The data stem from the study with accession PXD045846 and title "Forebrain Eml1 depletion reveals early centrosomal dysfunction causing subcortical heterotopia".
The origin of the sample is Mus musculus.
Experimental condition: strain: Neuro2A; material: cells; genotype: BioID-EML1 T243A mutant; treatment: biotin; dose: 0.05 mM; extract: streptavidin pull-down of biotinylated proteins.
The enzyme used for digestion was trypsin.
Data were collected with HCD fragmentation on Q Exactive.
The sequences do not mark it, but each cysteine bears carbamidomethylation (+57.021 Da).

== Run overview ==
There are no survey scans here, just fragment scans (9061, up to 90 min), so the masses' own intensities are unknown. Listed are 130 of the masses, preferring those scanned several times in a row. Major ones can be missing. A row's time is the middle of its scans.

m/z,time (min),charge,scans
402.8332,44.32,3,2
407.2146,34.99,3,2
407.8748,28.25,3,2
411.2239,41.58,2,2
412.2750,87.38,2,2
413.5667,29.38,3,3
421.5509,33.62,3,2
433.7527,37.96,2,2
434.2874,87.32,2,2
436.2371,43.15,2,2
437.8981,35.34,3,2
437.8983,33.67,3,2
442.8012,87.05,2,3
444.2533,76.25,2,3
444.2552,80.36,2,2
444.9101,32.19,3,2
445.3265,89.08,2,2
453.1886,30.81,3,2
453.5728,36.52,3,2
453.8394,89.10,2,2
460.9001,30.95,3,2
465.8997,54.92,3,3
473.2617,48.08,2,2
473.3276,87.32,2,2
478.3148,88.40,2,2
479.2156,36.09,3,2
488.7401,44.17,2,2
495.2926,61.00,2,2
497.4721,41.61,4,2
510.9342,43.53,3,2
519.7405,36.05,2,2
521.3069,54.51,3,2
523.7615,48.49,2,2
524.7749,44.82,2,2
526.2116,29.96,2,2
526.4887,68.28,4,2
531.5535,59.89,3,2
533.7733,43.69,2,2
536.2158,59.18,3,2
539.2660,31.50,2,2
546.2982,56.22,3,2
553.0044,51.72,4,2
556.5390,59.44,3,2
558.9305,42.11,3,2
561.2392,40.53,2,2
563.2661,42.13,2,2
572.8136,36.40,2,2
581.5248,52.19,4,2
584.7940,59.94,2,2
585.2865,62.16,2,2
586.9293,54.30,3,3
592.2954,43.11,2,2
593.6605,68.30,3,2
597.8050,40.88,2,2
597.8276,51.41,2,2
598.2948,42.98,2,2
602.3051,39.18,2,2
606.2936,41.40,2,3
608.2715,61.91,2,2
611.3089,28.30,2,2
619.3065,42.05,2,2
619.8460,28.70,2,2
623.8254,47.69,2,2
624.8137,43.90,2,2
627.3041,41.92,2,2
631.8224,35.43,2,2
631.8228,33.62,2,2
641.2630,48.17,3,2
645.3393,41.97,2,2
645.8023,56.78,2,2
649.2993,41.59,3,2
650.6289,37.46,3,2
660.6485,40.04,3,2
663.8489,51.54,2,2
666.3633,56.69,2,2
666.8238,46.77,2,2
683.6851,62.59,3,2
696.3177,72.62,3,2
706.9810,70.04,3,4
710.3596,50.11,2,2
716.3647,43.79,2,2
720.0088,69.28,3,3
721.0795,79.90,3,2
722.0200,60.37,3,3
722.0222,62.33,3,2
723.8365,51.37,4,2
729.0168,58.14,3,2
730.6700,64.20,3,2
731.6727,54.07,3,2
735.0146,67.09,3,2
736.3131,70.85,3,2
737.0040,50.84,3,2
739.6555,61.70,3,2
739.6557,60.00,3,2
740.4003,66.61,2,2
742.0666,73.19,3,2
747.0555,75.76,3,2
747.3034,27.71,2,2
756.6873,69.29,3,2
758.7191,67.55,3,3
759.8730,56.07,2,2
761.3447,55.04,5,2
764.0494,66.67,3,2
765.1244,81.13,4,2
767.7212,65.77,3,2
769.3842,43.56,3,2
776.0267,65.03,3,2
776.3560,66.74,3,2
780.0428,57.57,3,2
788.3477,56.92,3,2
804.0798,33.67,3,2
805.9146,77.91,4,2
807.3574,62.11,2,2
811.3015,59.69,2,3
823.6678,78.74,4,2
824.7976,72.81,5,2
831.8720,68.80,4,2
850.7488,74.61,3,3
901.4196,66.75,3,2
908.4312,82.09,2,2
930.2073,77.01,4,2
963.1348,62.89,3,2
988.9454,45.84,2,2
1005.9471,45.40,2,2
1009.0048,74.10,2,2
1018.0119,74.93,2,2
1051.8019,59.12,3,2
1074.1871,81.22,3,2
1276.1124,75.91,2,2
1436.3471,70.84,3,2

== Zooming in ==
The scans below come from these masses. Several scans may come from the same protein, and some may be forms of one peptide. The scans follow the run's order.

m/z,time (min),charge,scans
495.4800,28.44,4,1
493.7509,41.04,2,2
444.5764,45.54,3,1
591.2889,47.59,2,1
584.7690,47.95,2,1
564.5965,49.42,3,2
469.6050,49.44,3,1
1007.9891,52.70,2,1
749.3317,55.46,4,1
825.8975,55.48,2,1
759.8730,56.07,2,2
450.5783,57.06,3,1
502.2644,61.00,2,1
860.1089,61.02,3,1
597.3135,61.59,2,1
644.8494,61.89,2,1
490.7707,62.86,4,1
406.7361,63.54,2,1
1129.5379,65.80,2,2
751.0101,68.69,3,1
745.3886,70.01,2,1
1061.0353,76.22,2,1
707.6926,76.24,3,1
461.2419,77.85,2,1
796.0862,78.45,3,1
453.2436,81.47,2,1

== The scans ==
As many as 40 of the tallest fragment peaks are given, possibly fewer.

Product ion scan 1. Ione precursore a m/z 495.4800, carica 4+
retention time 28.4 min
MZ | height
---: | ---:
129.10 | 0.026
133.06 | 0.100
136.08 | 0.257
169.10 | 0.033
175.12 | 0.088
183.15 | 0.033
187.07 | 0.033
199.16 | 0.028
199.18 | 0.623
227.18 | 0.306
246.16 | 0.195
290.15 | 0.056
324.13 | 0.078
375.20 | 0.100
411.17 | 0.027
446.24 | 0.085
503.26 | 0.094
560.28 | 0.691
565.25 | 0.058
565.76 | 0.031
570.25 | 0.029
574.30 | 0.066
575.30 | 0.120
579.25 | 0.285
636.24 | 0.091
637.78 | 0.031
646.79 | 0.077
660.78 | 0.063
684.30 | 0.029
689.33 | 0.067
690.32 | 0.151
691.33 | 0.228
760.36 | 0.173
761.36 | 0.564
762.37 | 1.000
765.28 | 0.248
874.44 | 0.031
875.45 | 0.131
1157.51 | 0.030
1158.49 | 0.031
Peptide: NAHSATTW[Oxidation]SGQYVGGAEAR
P(correct): 50%
Alternatives: NAH[Oxidation]SATTWSGQYVGGAEAR, 20%; something else, 30%
Localization is not certain.
Labelled peaks (best match): 136.08 immonium Y | 175.12 y(1) | 246.16 y(2) | 375.20 y(3) | 446.24 y(4) | 503.26 y(5) | 560.28 y(6) | 570.25 b(11)-18^2 | 579.25 b(11)^2 | 660.78 b(12)^2 | 690.32 y(13)-18^2 | 1157.51 b(11)

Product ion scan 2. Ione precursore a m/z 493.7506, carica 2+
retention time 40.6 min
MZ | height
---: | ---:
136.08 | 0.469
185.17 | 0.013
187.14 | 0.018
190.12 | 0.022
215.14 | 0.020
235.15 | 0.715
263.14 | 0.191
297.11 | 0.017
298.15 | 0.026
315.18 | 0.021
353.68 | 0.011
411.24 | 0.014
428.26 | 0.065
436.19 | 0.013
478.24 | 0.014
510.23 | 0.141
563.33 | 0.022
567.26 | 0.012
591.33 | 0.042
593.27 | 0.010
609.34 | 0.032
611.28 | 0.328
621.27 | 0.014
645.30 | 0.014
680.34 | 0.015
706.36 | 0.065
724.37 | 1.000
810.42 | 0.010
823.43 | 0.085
Peptide: YVLTGRYD
P(correct): 99%
Labelled peaks: 136.08 immonium Y | 187.14 int(LT-28) | 215.14 int(LT) | 235.15 a(2) | 263.14 b(2) | 297.11 y(2) | 315.18 int(TGR) | 353.68 y(6)-18^2 | 428.26 int(LTGR) | 436.19 y(3)-17 | 478.24 int(TGRY) | 510.23 y(4) | 593.27 y(5)-18 | 611.28 y(5) | 706.36 y(6)-18 | 724.37 y(6) | 823.43 y(7)

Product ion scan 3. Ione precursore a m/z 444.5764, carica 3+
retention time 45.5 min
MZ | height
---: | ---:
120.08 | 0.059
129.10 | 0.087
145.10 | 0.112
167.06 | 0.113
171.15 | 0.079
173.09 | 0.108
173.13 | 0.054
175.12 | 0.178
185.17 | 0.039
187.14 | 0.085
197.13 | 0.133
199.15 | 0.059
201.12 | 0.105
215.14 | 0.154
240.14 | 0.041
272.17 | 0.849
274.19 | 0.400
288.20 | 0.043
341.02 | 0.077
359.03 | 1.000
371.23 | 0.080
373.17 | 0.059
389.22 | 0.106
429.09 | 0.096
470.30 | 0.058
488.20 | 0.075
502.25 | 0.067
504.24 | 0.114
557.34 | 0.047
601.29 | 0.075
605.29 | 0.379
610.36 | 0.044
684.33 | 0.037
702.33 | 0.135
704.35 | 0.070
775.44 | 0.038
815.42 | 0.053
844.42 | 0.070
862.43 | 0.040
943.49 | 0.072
Peptide: TAVVVGTVTDDVR
P(correct): 99%
Labelled peaks: 145.10 a(2) | 173.09 b(2) | 175.12 y(1) | 274.19 y(2) | 371.23 b(4) | 389.22 y(3) | 470.30 b(5) | 504.24 y(4) | 605.29 y(5) | 610.36 b(7)-18 | 704.35 y(6) | 844.42 y(8)-18 | 862.43 y(8)

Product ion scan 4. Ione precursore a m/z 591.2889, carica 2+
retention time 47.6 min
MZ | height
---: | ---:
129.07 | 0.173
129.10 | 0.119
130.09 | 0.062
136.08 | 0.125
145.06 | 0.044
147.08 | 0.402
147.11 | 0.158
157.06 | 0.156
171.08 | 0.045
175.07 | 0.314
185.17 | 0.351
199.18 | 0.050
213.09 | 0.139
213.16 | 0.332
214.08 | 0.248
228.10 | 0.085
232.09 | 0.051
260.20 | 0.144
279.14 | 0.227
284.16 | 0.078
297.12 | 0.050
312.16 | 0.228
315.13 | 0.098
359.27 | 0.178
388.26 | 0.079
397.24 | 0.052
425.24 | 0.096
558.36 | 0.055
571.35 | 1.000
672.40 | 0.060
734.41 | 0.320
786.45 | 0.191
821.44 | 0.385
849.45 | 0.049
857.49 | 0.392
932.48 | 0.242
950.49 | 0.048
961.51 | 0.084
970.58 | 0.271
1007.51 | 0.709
Peptide: SSGTS[Formyl]YPDVLK
P(correct): 45%
Alternatives: SSGT[Formyl]SYPDVLK, 45%
Localization is not certain.
Labelled peaks (best match): 129.10 y(1)-18 | 130.09 y(1)-17 | 136.08 immonium Y | 145.06 int(SG) | 147.08 a(2) | 147.11 y(1) | 157.06 b(2)-18 | 175.07 b(2) | 185.17 int(VL-28) | 213.09 int(PD) | 213.16 int(VL) | 214.08 b(3)-18 | 232.09 b(3) | 260.20 y(2) | 312.16 int(PDV) | 315.13 b(4)-18 | 359.27 y(3) | 425.24 int(PDVL) | 571.35 y(5) | 734.41 y(6) | 849.45 y(7) | 932.48 y(8)-18 | 950.49 y(8) | 1007.51 y(9)

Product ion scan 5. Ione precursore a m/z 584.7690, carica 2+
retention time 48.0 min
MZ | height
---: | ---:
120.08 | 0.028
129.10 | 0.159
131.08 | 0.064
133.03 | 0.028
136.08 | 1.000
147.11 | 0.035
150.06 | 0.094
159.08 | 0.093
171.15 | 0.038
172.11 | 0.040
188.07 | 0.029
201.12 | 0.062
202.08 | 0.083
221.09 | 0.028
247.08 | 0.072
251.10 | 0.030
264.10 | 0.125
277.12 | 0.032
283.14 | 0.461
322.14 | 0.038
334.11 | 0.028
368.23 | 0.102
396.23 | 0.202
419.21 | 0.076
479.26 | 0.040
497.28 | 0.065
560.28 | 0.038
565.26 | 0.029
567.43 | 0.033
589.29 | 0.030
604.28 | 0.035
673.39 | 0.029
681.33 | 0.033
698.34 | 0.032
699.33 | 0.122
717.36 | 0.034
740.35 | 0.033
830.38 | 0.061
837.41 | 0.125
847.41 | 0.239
Peptide: SAYPGQITSNM
P(correct): 99%
Labelled peaks: 131.08 a(2) | 136.08 immonium Y | 150.06 y(1) | 159.08 b(2) | 202.08 int(SN) | 247.08 y(2)-17 | 264.10 y(2) | 283.14 int(PGQ) | 322.14 b(3) | 334.11 y(3)-17 | 396.23 int(PGQI) | 497.28 int(PGQIT) | 565.26 y(5) | 604.28 b(6) | 717.36 b(7) | 830.38 y(8)-17 | 847.41 y(8)

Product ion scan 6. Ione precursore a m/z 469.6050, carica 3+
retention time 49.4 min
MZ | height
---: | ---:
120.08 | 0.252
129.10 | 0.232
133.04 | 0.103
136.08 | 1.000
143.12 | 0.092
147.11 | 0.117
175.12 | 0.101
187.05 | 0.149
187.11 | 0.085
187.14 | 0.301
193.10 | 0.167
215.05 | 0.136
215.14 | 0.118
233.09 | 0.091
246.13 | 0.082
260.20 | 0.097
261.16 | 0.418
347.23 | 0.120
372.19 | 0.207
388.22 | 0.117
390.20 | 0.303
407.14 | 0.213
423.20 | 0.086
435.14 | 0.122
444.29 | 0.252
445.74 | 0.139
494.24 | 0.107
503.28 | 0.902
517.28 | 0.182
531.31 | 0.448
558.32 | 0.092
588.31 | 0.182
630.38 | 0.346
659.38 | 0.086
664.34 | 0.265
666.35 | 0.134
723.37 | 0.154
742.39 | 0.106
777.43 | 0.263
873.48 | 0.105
Peptide: not identified

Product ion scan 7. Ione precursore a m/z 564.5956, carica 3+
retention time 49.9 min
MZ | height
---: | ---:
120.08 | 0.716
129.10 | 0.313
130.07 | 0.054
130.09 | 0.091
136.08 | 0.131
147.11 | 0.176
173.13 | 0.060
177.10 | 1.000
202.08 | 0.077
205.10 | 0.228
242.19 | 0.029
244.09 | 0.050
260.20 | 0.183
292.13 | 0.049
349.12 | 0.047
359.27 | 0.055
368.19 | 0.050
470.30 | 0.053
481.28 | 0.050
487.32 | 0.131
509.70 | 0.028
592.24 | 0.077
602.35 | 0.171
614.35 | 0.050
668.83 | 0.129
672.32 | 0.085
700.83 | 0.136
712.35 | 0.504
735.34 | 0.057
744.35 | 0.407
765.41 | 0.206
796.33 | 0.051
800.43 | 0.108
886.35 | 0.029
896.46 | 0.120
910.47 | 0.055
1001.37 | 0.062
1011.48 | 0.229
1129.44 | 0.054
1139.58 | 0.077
Peptide: GFSGGM[Oxidation]KDMYDQVLK
P(correct): 99%
Labelled peaks: 120.08 immonium F | 129.10 y(1)-18 | 130.09 y(1)-17 | 136.08 immonium Y | 147.11 y(1) | 177.10 a(2) | 202.08 int(SGG) | 205.10 b(2) | 242.19 y(2)-18 | 244.09 int(DQ) | 260.20 y(2) | 292.13 b(3) | 349.12 int(SGGM[Oxidation]) | 359.27 y(3) | 470.30 y(4)-17 | 487.32 y(4) | 602.35 y(5) | 668.83 y(12)-64^2 | 672.32 y(11)^2 | 700.83 y(12)^2 | 712.35 y(13)-64^2 | 735.34 y(13)-18^2 | 744.35 y(13)^2 | 765.41 y(6) | 796.33 b(8) | 896.46 y(7) | 1011.48 y(8) | 1139.58 y(9)

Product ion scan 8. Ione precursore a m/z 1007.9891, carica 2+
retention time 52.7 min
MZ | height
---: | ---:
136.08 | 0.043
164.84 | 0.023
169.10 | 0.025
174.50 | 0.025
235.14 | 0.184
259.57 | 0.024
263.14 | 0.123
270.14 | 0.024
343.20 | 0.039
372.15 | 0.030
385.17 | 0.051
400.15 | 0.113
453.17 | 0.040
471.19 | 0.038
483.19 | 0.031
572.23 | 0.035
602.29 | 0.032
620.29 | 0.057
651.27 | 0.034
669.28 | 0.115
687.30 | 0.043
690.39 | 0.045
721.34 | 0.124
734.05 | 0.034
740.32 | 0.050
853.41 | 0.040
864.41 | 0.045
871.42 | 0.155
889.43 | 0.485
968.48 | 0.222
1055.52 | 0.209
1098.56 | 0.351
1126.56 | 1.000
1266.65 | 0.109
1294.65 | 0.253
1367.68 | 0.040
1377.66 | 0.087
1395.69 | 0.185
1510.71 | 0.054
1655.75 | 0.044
Peptide: YVLTGRYDSAPATDGSGTAL
P(correct): 90%
Labelled peaks: 136.08 immonium Y | 169.10 int(AP) | 235.14 a(2) | 263.14 b(2) | 270.14 int(PAT) | 343.20 y(4)-18 | 385.17 int(PATD) | 602.29 y(7)-18 | 620.29 y(7) | 690.39 b(6) | 721.34 y(8) | 871.42 y(10)-18 | 889.43 y(10) | 968.48 b(8) | 1055.52 b(9) | 1098.56 a(10) | 1126.56 b(10) | 1266.65 a(12) | 1294.65 b(12) | 1377.66 b(13)-18 | 1395.69 b(13) | 1510.71 b(14)

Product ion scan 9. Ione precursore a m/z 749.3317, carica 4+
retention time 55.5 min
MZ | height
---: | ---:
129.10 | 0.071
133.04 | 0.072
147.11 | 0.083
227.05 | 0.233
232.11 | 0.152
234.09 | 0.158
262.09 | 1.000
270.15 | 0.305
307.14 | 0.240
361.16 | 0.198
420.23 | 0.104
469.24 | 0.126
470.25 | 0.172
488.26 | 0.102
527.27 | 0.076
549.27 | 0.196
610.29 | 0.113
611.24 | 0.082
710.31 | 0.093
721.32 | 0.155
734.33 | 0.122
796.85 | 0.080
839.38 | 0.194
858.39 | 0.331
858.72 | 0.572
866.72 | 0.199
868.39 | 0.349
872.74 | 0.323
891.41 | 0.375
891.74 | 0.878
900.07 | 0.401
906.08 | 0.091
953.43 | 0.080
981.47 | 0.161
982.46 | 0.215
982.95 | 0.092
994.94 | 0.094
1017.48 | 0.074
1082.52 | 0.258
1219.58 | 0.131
Peptide: unidentified

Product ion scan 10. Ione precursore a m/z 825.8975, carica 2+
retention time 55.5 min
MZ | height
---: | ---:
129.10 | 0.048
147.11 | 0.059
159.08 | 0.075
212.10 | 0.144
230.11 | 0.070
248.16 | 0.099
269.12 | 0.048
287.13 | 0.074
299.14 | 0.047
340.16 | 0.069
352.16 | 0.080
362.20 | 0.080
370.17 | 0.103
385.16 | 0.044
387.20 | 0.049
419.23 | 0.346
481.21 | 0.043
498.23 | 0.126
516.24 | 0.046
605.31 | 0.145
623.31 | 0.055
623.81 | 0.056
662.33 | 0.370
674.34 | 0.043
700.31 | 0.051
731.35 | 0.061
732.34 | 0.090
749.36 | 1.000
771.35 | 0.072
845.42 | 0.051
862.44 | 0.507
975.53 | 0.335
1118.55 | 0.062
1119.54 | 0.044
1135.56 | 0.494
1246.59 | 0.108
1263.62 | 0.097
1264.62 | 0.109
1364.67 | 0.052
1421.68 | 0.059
Peptide: ASAGTQCLISGWGNTK
P(correct): 99%
Labelled peaks: 129.10 y(1)-18 | 147.11 y(1) | 159.08 b(2) | 212.10 b(3)-18 | 230.11 b(3) | 248.16 y(2) | 269.12 b(4)-18 | 287.13 b(4) | 362.20 y(3) | 370.17 b(5)-18 | 419.23 y(4) | 498.23 b(6)-18 | 516.24 b(6) | 605.31 y(5) | 623.31 y(11)-18^2 | 623.81 y(11)-18^2 13C | 662.33 y(6) | 731.35 y(7)-18 | 732.34 y(7)-17 | 749.36 y(7) | 771.35 b(8)-18 | 845.42 y(8)-17 | 862.44 y(8) | 975.53 y(9) | 1135.56 y(10) | 1246.59 y(11)-17 | 1263.62 y(11) | 1264.62 y(11) 13C | 1364.67 y(12) | 1421.68 y(13)

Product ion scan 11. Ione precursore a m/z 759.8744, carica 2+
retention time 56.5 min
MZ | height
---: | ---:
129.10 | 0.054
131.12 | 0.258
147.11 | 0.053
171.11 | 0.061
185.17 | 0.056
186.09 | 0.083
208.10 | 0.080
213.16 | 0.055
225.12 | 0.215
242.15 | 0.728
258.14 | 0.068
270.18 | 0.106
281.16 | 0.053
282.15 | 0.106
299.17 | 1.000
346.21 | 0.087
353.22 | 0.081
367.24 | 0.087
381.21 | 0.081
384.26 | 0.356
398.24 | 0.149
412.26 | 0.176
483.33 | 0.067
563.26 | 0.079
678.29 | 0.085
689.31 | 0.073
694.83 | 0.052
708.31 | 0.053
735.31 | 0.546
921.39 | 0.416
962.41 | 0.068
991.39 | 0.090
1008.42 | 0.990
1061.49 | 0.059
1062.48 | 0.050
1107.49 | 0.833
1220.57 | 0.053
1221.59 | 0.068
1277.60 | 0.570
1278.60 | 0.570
Peptide: LQGIVSWGS[Formyl]GCAQK
P(correct): 90%
Labelled peaks: 129.10 y(1)-18 | 147.11 y(1) | 171.11 int(GI) | 185.17 int(IV-28) | 186.09 int(QG) | 213.16 int(IV) | 225.12 b(2)-17 | 242.15 b(2) | 258.14 y(2)-17 | 270.18 int(GIV) | 281.16 b(3)-18 | 282.15 b(3)-17 | 299.17 b(3) | 346.21 y(3) | 384.26 a(4) | 398.24 int(QGIV) | 412.26 b(4) | 563.26 y(5) | 678.29 y(6) | 735.31 y(7) | 921.39 y(8) | 991.39 y(9)-17 | 1008.42 y(9) | 1107.49 y(10) | 1220.57 y(11) | 1277.60 y(12) | 1278.60 y(12) 13C

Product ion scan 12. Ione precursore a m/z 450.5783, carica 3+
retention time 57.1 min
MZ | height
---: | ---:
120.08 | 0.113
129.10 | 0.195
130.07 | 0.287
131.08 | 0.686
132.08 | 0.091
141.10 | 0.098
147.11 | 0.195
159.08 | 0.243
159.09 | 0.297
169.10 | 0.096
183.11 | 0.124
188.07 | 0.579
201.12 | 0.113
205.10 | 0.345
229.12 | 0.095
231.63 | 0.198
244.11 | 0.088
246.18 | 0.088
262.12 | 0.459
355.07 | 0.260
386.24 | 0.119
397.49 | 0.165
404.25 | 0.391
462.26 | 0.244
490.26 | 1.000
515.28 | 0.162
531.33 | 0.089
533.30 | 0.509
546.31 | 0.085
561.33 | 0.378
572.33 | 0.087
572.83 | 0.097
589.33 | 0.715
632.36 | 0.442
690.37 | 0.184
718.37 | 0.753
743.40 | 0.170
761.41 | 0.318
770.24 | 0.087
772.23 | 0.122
Peptide: RWFVEVEGTVK
P(correct): 99%
Labelled peaks: 120.08 immonium F | 129.10 y(1)-18 | 131.08 int(GT-28) | 147.11 y(1) | 159.08 int(GT) | 159.09 immonium W | 183.11 int(TV-18) | 201.12 int(TV) | 229.12 int(VE) | 246.18 y(2) | 386.24 y(4)-18 | 404.25 y(4) | 462.26 a(3) | 490.26 b(3) | 515.28 y(5)-18 | 533.30 y(5) | 561.33 a(4) | 589.33 b(4) | 632.36 y(6) | 690.37 a(5) | 718.37 b(5) | 743.40 y(7)-18 | 761.41 y(7)

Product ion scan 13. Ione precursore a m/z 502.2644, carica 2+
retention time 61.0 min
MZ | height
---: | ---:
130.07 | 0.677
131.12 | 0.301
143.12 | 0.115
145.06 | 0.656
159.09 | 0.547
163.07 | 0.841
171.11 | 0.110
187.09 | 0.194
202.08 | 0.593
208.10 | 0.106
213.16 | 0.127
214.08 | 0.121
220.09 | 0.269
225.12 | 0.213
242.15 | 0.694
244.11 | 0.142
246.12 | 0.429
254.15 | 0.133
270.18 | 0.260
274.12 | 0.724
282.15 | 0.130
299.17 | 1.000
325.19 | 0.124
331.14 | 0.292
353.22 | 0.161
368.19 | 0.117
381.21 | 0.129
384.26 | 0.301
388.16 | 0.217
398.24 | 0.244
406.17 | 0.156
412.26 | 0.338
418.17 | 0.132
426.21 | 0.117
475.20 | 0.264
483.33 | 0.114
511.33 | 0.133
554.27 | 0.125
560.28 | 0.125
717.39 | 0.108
Relative to scan 11, the neutral mass is about 515.22 Da lighter. The peaks in common include scan 11's b(2), b(3) and b(4). Shifted by that mass: that scan's y(6) to 163.07 (y(2) here), y(7) to 220.09 (y(3) here), y(8) to 406.17 (y(4) here).
Peptide: LQGIVSWGSG
P(correct): 99%
Labelled peaks: 143.12 int(GI-28) | 145.06 y(2)-18 | 159.09 immonium W | 163.07 y(2) | 171.11 int(GI) | 202.08 y(3)-18 | 213.16 int(IV) | 220.09 y(3) | 225.12 b(2)-17 | 242.15 b(2) | 244.11 int(WG) | 246.12 int(SW-28) | 270.18 int(GIV) | 274.12 int(SW) | 282.15 b(3)-17 | 299.17 b(3) | 331.14 int(SWG) | 384.26 a(4) | 388.16 y(4)-18 | 398.24 int(QGIV) | 406.17 y(4) | 412.26 b(4) | 418.17 int(SWGS) | 475.20 y(5)-18 | 483.33 a(5) | 511.33 b(5)

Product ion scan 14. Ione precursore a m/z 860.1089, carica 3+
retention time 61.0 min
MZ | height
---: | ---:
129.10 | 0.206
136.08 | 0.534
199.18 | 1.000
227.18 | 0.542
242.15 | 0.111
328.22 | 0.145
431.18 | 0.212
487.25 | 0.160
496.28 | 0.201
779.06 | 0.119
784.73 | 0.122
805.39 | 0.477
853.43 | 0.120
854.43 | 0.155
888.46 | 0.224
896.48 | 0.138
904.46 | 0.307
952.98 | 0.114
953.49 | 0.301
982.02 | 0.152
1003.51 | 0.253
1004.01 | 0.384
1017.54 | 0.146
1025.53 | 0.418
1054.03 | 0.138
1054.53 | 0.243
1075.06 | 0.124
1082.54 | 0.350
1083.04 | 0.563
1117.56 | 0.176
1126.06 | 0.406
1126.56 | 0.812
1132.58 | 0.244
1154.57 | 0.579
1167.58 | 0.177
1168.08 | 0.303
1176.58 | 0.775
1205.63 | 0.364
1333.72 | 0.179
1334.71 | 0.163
Peptide: LLTSGTTEANAWKSTLVGHDTFTK
P(correct): 99%
Labelled peaks: 129.10 y(1)-18 | 199.18 a(2) | 227.18 b(2) | 328.22 b(3) | 496.28 y(4) | 784.73 y(22)^3 | 805.39 y(7) | 854.43 precursor-17^3 | 888.46 y(16)^2 | 904.46 y(8) | 952.98 y(17)^2 | 1003.51 y(18)^2 | 1004.01 y(18)^2 13C | 1017.54 y(9) | 1054.03 y(19)^2 | 1082.54 y(20)^2 | 1083.04 y(20)^2 13C | 1117.56 y(21)-17^2 | 1126.06 y(21)^2 | 1126.56 y(21)^2 13C | 1167.58 y(22)-18^2 | 1168.08 y(22)-17^2 | 1176.58 y(22)^2 | 1205.63 y(11) | 1333.72 y(12)

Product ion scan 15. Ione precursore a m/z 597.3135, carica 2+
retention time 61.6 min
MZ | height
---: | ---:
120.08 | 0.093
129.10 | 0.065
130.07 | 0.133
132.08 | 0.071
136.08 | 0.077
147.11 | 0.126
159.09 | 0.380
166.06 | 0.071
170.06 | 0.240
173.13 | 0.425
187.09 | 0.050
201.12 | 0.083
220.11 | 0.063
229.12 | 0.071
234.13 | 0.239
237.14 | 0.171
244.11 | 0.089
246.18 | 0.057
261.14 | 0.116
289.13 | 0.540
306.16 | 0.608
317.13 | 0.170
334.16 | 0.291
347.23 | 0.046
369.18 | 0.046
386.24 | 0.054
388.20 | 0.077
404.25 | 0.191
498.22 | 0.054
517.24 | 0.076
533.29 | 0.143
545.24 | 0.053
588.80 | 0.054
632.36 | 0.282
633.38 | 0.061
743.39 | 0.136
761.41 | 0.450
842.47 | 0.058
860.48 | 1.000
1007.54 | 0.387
Compared with scan 12, the neutral mass is about 156.10 Da lighter. Shared peaks include scan 12's y(1), y(2), y(4), y(5), y(6) and y(7). Shifted by that mass: that scan's b(3) to 334.16 (b(2) here).
Peptide: WFVEVEGTVK
P(correct): 99%
Labelled peaks: 120.08 immonium F | 129.10 y(1)-18 | 147.11 y(1) | 159.09 immonium W | 173.13 int(TV-28) | 201.12 int(TV) | 229.12 int(VE) | 246.18 y(2) | 306.16 a(2) | 334.16 b(2) | 347.23 y(3) | 386.24 y(4)-18 | 404.25 y(4) | 533.29 y(5) | 588.80 precursor-17^2 | 632.36 y(6) | 743.39 y(7)-18 | 761.41 y(7) | 842.47 y(8)-18 | 860.48 y(8) | 1007.54 y(9)

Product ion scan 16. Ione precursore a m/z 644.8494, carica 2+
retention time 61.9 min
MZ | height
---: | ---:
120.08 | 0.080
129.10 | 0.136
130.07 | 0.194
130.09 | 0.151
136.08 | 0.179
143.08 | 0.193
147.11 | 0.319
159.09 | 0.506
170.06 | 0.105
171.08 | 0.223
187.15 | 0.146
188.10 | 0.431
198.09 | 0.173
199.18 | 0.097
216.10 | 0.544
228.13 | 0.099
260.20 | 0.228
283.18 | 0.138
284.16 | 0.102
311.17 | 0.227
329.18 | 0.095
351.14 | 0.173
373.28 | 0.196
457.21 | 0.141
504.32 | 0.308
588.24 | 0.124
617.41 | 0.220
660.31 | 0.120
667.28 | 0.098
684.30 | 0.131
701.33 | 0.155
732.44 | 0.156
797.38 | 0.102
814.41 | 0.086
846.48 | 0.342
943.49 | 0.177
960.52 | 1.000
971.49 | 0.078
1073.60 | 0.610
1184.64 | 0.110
Peptide: NTLNNDIMLIK
P(correct): 99%
Labelled peaks: 129.10 y(1)-18 | 130.09 y(1)-17 | 147.11 y(1) | 188.10 a(2) | 198.09 b(2)-18 | 216.10 b(2) | 228.13 int(LN) | 260.20 y(2) | 311.17 b(3)-18 | 329.18 b(3) | 373.28 y(3) | 457.21 int(LNND) | 504.32 y(4) | 617.41 y(5) | 732.44 y(6) | 846.48 y(7) | 943.49 y(8)-17 | 960.52 y(8) | 1073.60 y(9)

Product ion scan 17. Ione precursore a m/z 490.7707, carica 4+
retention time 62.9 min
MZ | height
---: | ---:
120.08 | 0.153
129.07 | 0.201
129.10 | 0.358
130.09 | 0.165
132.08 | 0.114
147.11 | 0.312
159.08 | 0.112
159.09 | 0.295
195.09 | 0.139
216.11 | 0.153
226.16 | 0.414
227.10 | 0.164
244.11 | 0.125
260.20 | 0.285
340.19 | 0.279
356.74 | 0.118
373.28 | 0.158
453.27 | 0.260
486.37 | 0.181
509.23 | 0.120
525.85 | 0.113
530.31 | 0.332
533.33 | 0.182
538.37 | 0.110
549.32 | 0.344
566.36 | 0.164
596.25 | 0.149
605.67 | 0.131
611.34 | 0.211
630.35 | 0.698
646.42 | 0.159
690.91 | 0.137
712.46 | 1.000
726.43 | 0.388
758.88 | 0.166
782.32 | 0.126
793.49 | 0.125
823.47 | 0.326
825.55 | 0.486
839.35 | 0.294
Peptide: AGWGHASENPKLPELLLK
P(correct): 99%
Labelled peaks: 129.07 b(2) | 129.10 y(1)-18 | 130.09 y(1)-17 | 147.11 y(1) | 159.08 int(AS) | 159.09 immonium W | 195.09 int(GH) | 216.11 int(GW-28) | 226.16 int(PK) | 227.10 int(PE) | 244.11 int(GW) | 260.20 y(2) | 340.19 int(LPE) | 356.74 y(6)^2 | 373.28 y(3) | 453.27 int(LPEL) | 486.37 y(4) | 509.23 b(5) | 525.85 y(9)^2 | 530.31 y(14)^3 | 549.32 y(15)^3 | 566.36 int(PELLL) | 611.34 y(16)^3 | 630.35 y(17)^3 | 690.91 y(12)^2 | 712.46 y(6) | 726.43 y(13)^2 | 823.47 y(15)^2 | 825.55 y(7)

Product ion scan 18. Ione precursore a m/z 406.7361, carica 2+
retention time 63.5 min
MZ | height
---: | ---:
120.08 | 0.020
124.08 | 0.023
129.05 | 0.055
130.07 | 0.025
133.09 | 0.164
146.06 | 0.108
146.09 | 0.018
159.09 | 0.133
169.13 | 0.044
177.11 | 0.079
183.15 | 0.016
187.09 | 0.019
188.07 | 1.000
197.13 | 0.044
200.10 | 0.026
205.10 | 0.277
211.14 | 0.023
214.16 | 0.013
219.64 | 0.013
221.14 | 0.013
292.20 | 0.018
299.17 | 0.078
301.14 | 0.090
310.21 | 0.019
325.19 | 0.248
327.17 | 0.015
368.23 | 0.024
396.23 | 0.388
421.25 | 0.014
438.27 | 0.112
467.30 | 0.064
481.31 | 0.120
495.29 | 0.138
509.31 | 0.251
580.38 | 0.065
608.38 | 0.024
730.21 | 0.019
Peptide: IPVQAVW
P(correct): 98%
Labelled peaks: 159.09 immonium W | 183.15 a(2) | 187.09 y(1)-18 | 205.10 y(1) | 211.14 b(2) | 292.20 b(3)-18 | 299.17 int(VQA) | 310.21 b(3) | 325.19 int(PVQ) | 396.23 int(PVQA) | 421.25 b(4)-17 | 438.27 b(4) | 481.31 a(5) | 495.29 int(PVQAV) | 509.31 b(5) | 580.38 a(6) | 608.38 b(6)

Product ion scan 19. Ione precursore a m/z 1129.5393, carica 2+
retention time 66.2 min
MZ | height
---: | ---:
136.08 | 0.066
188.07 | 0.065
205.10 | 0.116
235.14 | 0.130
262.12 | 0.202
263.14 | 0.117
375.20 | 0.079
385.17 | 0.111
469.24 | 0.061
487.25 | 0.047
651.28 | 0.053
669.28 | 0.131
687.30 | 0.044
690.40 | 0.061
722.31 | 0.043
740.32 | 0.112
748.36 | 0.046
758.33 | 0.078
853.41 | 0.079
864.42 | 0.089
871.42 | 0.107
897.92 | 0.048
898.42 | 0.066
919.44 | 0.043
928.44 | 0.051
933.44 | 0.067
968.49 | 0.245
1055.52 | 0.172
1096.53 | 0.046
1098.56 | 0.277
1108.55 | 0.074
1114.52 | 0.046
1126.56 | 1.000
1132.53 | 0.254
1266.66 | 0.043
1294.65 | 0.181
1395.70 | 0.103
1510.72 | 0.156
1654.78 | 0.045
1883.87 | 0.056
Against scan 8, this peptide measures about 243.10 Da heavier. Shared peaks include scan 8's b(2), b(6), b(8), b(9), b(10), b(12), b(13) and b(14). Moved by the same mass: scan 8's y(10) to 1132.53 (y(12) here).
Peptide: YVLTGRYDSAPATDGSGTALGW
P(correct): 99%
Labelled peaks: 136.08 immonium Y | 205.10 y(1) | 235.14 a(2) | 262.12 y(2) | 263.14 b(2) | 375.20 y(3) | 385.17 int(PATD) | 690.40 b(6) | 748.36 y(8) | 897.92 b(18)-18^2 | 898.42 b(18)-17^2 | 933.44 b(19)-18^2 | 968.49 b(8) | 1055.52 b(9) | 1098.56 a(10) | 1108.55 b(10)-18 | 1114.52 y(12)-18 | 1126.56 b(10) | 1132.53 y(12) | 1266.66 a(12) | 1294.65 b(12) | 1395.70 b(13) | 1510.72 b(14) | 1654.78 b(16) | 1883.87 b(19)

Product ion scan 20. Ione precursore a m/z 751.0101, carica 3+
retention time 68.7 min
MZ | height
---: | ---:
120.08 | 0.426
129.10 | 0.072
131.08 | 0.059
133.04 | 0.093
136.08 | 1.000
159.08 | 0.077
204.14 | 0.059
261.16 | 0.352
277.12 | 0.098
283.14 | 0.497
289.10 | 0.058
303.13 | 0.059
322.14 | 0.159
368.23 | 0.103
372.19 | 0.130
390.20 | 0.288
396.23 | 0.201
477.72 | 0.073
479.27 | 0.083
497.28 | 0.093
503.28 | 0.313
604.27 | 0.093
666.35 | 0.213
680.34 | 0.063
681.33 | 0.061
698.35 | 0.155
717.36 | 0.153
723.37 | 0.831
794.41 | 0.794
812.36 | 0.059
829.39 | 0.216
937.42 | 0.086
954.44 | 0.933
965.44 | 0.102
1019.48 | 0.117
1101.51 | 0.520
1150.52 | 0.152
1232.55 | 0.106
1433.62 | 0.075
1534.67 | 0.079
Relative to scan 5, the neutral mass is about 1082.49 Da heavier. Shared peaks include scan 5's b(2), b(3), b(6) and b(7). Shifted by that mass: that scan's y(1) to 1232.55 (y(11) here).
Peptide: SAYPGQITSNMFCAGYLEGGK
P(correct): 99%
Labelled peaks: 120.08 immonium F | 129.10 y(1)-18 | 131.08 y(3)^2 | 133.04 immonium C(cam) | 136.08 immonium Y | 159.08 b(2) | 204.14 y(2) | 261.16 y(3) | 283.14 int(PGQ) | 289.10 int(CAG) | 303.13 int(TSN) | 322.14 b(3) | 372.19 y(4)-18 | 390.20 y(4) | 396.23 int(PGQI) | 477.72 y(9)^2 | 497.28 int(PGQIT) | 503.28 y(5) | 604.27 b(6) | 666.35 y(6) | 717.36 b(7) | 723.37 y(7) | 794.41 y(8) | 937.42 y(9)-17 | 954.44 y(9) | 965.44 y(18)^2 | 1019.48 b(10) | 1101.51 y(10) | 1150.52 b(11) | 1232.55 y(11) | 1433.62 y(13) | 1534.67 y(14)

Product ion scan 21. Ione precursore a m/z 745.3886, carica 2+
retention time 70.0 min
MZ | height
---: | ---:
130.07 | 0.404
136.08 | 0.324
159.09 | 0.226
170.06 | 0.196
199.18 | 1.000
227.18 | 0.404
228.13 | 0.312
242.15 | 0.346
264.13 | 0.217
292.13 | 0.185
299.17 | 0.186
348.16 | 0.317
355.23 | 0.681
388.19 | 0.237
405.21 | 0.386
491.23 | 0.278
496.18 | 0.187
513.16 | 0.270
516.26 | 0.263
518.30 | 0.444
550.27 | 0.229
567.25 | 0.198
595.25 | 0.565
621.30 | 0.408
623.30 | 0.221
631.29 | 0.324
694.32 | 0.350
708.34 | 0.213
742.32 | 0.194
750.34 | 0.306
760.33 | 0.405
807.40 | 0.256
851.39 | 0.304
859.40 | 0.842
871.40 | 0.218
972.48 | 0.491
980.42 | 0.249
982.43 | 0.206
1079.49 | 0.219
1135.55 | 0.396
Peptide: LIQYIVEDGGHVF
P(correct): 99%
Labelled peaks: 136.08 immonium Y | 199.18 a(2) | 227.18 b(2) | 242.15 int(IQ) | 264.13 int(QY-28) | 292.13 int(QY) | 355.23 b(3) | 405.21 int(IQY) | 516.26 y(5) | 518.30 b(4) | 623.30 y(11)-18^2 | 631.29 y(6) | 742.32 y(7)-18 | 760.33 y(7) | 859.40 y(8) | 972.48 y(9) | 1135.55 y(10)

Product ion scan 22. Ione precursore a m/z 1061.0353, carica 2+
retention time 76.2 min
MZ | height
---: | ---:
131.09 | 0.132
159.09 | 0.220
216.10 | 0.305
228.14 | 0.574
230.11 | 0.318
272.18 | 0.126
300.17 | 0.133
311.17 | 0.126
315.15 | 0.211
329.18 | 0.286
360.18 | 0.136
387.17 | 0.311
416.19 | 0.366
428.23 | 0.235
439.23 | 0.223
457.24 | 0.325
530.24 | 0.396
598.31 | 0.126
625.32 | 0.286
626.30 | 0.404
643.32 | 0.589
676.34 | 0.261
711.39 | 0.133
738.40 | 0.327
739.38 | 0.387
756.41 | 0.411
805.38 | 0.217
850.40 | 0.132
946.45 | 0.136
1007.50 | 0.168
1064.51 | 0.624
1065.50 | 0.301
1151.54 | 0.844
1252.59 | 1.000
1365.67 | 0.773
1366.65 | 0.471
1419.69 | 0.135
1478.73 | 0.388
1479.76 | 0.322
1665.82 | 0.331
Peptide: INTQWLLTSGTTEANAWKS
P(correct): 99%
Labelled peaks: 159.09 immonium W | 216.10 int(NT) | 228.14 b(2) | 230.11 int(TQ) | 272.18 int(WL-28) | 300.17 int(WL) | 311.17 b(3)-18 | 315.15 int(QW) | 329.18 b(3) | 416.19 int(TQW) | 428.23 int(QWL) | 439.23 b(4)-18 | 457.24 b(4) | 530.24 int(NTQW) | 625.32 b(5)-18 | 626.30 b(5)-17 | 643.32 b(5) | 676.34 y(6) | 738.40 b(6)-18 | 739.38 b(6)-17 | 756.41 b(6) | 805.38 y(7) | 1064.51 y(10) | 1151.54 y(11) | 1252.59 y(12) | 1365.67 y(13)

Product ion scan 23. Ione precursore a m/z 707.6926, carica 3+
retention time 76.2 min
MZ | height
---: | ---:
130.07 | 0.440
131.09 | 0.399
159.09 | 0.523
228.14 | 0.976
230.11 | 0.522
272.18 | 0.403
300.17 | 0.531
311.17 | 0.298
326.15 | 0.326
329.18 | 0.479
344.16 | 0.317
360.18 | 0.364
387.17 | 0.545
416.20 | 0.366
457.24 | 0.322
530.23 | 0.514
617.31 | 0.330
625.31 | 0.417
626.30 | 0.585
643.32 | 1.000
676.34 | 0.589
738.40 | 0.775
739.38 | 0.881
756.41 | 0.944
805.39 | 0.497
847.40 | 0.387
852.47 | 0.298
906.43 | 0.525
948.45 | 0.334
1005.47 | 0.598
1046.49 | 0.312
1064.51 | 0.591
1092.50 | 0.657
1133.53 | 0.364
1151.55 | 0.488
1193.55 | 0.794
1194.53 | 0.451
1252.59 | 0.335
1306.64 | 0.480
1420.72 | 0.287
The same neutral mass as scan 22, in a different charge state and at about the same time. The peaks in common include that scan's b(4), b(5), b(6), y(6), y(7), y(10), y(11) and y(12).
Peptide: INTQWLLTSGTTEANAWKS
P(correct): 99%
Labelled peaks: 159.09 immonium W | 228.14 b(2) | 230.11 int(TQ) | 272.18 int(WL-28) | 300.17 int(WL) | 311.17 b(3)-18 | 326.15 int(NTQ-18) | 329.18 b(3) | 344.16 int(NTQ) | 416.20 int(TQW) | 457.24 b(4) | 625.31 b(5)-18 | 626.30 b(5)-17 | 643.32 b(5) | 676.34 y(6) | 738.40 b(6)-18 | 739.38 b(6)-17 | 756.41 b(6) | 805.39 y(7) | 852.47 b(7)-17 | 906.43 y(8) | 1046.49 y(10)-18 | 1064.51 y(10) | 1133.53 y(11)-18 | 1151.55 y(11) | 1252.59 y(12)

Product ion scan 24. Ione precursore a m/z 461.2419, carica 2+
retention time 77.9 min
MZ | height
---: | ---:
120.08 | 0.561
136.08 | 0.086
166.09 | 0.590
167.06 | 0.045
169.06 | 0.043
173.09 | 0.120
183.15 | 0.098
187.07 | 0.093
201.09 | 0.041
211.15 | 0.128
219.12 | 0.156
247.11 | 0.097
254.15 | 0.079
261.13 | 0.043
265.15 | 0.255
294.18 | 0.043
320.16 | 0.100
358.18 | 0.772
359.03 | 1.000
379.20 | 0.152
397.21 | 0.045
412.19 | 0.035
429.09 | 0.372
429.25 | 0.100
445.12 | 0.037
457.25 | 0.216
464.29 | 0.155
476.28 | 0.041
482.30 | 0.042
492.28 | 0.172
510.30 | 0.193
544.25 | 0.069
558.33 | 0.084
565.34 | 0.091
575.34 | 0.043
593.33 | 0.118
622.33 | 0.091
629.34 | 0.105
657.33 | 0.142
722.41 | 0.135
Peptide: EGLPLM[Oxidation]VF
P(correct): 99%
Labelled peaks: 120.08 immonium F | 166.09 y(1) | 169.06 b(2)-18 | 187.07 b(2) | 265.15 y(2) | 358.18 int(PLM[Oxidation]) | 379.20 b(4)-18 | 397.21 b(4) | 412.19 y(3) | 457.25 int(PLM[Oxidation]V) | 482.30 a(5) | 492.28 b(5)-18 | 510.30 b(5) | 558.33 y(5)-64 | 593.33 b(6)-64 | 622.33 y(5) | 629.34 a(6) | 657.33 b(6)

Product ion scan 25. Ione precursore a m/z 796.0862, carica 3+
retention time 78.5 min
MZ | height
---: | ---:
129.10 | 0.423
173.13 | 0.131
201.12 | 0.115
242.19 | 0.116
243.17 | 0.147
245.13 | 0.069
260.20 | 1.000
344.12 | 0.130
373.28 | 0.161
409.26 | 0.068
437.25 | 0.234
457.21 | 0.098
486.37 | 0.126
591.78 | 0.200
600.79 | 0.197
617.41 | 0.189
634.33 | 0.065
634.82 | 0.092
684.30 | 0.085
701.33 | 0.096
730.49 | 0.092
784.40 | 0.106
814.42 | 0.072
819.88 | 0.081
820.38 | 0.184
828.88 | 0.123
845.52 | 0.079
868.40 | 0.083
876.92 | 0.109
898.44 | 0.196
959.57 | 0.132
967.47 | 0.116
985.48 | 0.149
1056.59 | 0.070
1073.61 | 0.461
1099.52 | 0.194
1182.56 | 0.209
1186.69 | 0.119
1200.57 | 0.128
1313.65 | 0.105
Peptide: SIVHPSYNSNTLNNDIMLIKL
P(correct): 99%
Labelled peaks: 173.13 a(2) | 201.12 b(2) | 242.19 y(2)-18 | 243.17 y(2)-17 | 245.13 int(IM) | 260.20 y(2) | 344.12 int(NND) | 373.28 y(3) | 409.26 a(4) | 437.25 b(4) | 457.21 int(LNND) | 486.37 y(4) | 591.78 b(11)-18^2 | 600.79 b(11)^2 | 617.41 y(5) | 730.49 y(6) | 784.40 b(7) | 819.88 b(15)-18^2 | 820.38 b(15)-17^2 | 828.88 b(15)^2 | 845.52 y(7) | 876.92 b(16)-17^2 | 898.44 b(8) | 959.57 y(8) | 967.47 b(9)-18 | 985.48 b(9) | 1056.59 y(9)-17 | 1073.61 y(9) | 1099.52 b(10) | 1182.56 b(11)-18 | 1186.69 y(10) | 1200.57 b(11) | 1313.65 b(12)

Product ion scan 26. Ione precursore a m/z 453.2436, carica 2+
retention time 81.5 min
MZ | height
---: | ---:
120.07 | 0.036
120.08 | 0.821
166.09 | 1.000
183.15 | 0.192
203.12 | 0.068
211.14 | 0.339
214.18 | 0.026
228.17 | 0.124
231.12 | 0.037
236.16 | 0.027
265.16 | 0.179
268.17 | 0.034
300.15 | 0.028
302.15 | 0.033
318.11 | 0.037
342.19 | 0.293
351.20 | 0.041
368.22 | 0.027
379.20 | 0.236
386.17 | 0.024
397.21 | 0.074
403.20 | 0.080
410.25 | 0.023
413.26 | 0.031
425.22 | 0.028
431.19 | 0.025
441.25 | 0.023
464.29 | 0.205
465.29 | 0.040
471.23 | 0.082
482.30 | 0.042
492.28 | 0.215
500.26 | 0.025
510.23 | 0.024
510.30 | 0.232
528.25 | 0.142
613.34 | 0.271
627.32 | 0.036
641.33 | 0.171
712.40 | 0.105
Against scan 24, the neutral mass is about 16.00 Da lighter. Recurring here: scan 24's b(4), b(5), y(1) and y(2). Shifted by that mass: that scan's b(6) to 641.33.
Peptide: EGLPLMVF
P(correct): 95%
Labelled peaks: 120.08 immonium F | 166.09 y(1) | 183.15 int(LP-28) | 203.12 int(MV-28) | 211.14 int(LP) | 231.12 int(MV) | 265.16 y(2) | 268.17 int(GLP) | 300.15 b(3) | 342.19 int(PLM) | 379.20 b(4)-18 | 397.21 b(4) | 441.25 int(PLMV) | 482.30 a(5) | 492.28 b(5)-18 | 510.30 b(5) | 613.34 a(6) | 641.33 b(6)

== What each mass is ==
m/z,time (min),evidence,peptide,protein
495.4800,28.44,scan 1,NAHSATTW[Oxidation]SGQYVGGAEAR (only a guess),"Streptavidin (P22629) of Streptomyces avidinii, a contaminant, if the peptide is right"
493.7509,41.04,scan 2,YVLTGRYD,"Streptavidin (P22629) of Streptomyces avidinii, a contaminant"
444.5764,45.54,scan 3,TAVVVGTVTDDVR,Rpl18
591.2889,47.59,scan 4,SSGTS[Formyl]YPDVLK (site uncertain),"PRSS1 of Bos taurus, a contaminant"
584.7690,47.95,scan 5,SAYPGQITSNM,"PRSS1 of Bos taurus, a contaminant"
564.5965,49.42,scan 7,GFSGGM[Oxidation]KDMYDQVLK,Acaca
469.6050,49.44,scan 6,no label,-
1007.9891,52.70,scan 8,YVLTGRYDSAPATDGSGTAL,"Streptavidin (P22629) of Streptomyces avidinii, a contaminant"
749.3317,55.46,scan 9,no label,-
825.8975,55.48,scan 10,ASAGTQCLISGWGNTK,"PRSS1 of Bos taurus, a contaminant"
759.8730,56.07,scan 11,LQGIVSWGS[Formyl]GCAQK,"PRSS1 of Bos taurus, a contaminant"
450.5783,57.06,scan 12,RWFVEVEGTVK,Acaca
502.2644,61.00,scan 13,LQGIVSWGSG,"PRSS1 of Bos taurus, a contaminant"
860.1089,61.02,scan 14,LLTSGTTEANAWKSTLVGHDTFTK,"Streptavidin (P22629) of Streptomyces avidinii, a contaminant"
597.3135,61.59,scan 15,WFVEVEGTVK,Acaca
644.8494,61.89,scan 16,NTLNNDIMLIK,"PRSS1 of Bos taurus, a contaminant"
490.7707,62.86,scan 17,AGWGHASENPKLPELLLK,Acaca
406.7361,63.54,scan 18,IPVQAVW,Acaca (or a close relative)
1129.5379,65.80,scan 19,YVLTGRYDSAPATDGSGTALGW,"Streptavidin (P22629) of Streptomyces avidinii, a contaminant"
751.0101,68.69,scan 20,SAYPGQITSNMFCAGYLEGGK,"PRSS1 of Bos taurus, a contaminant"
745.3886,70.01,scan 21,LIQYIVEDGGHVF,Acaca
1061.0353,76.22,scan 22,INTQWLLTSGTTEANAWKS,"Streptavidin (P22629) of Streptomyces avidinii, a contaminant"
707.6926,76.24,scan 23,INTQWLLTSGTTEANAWKS,"Streptavidin (P22629) of Streptomyces avidinii, a contaminant"
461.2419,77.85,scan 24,EGLPLM[Oxidation]VF,Acaca
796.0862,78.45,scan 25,SIVHPSYNSNTLNNDIMLIKL,"PRSS1 of Bos taurus, a contaminant"
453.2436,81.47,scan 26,EGLPLMVF,Acaca

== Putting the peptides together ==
- Scans 2, 8, 14, 19, 22 and 23: 5 peptides of Streptavidin (P22629, Streptomyces avidinii), a common contaminant. These scans cover residues 78-99 and 128-156 of its 183 residues. Scan 1 may belong here too.
- Scans 4, 5, 10, 11, 13, 16, 20 and 25: 8 peptides of Serine protease 1 (PRSS1, P00760, Bos taurus), a common contaminant. These scans cover residues 93-113, 133-159, 173-193 and 210-223 of its 246 residues.
- Scans 7, 12, 15, 17, 18, 21, 24 and 26: 7 peptides of Acetyl-CoA carboxylase 1 (Acaca, Q5SWU9). These scans cover residues 199-223, 761-773, 2035-2042, 2047-2061 and 2249-2259 of its 2345 residues. 1 of the peptides could also come from a close relative.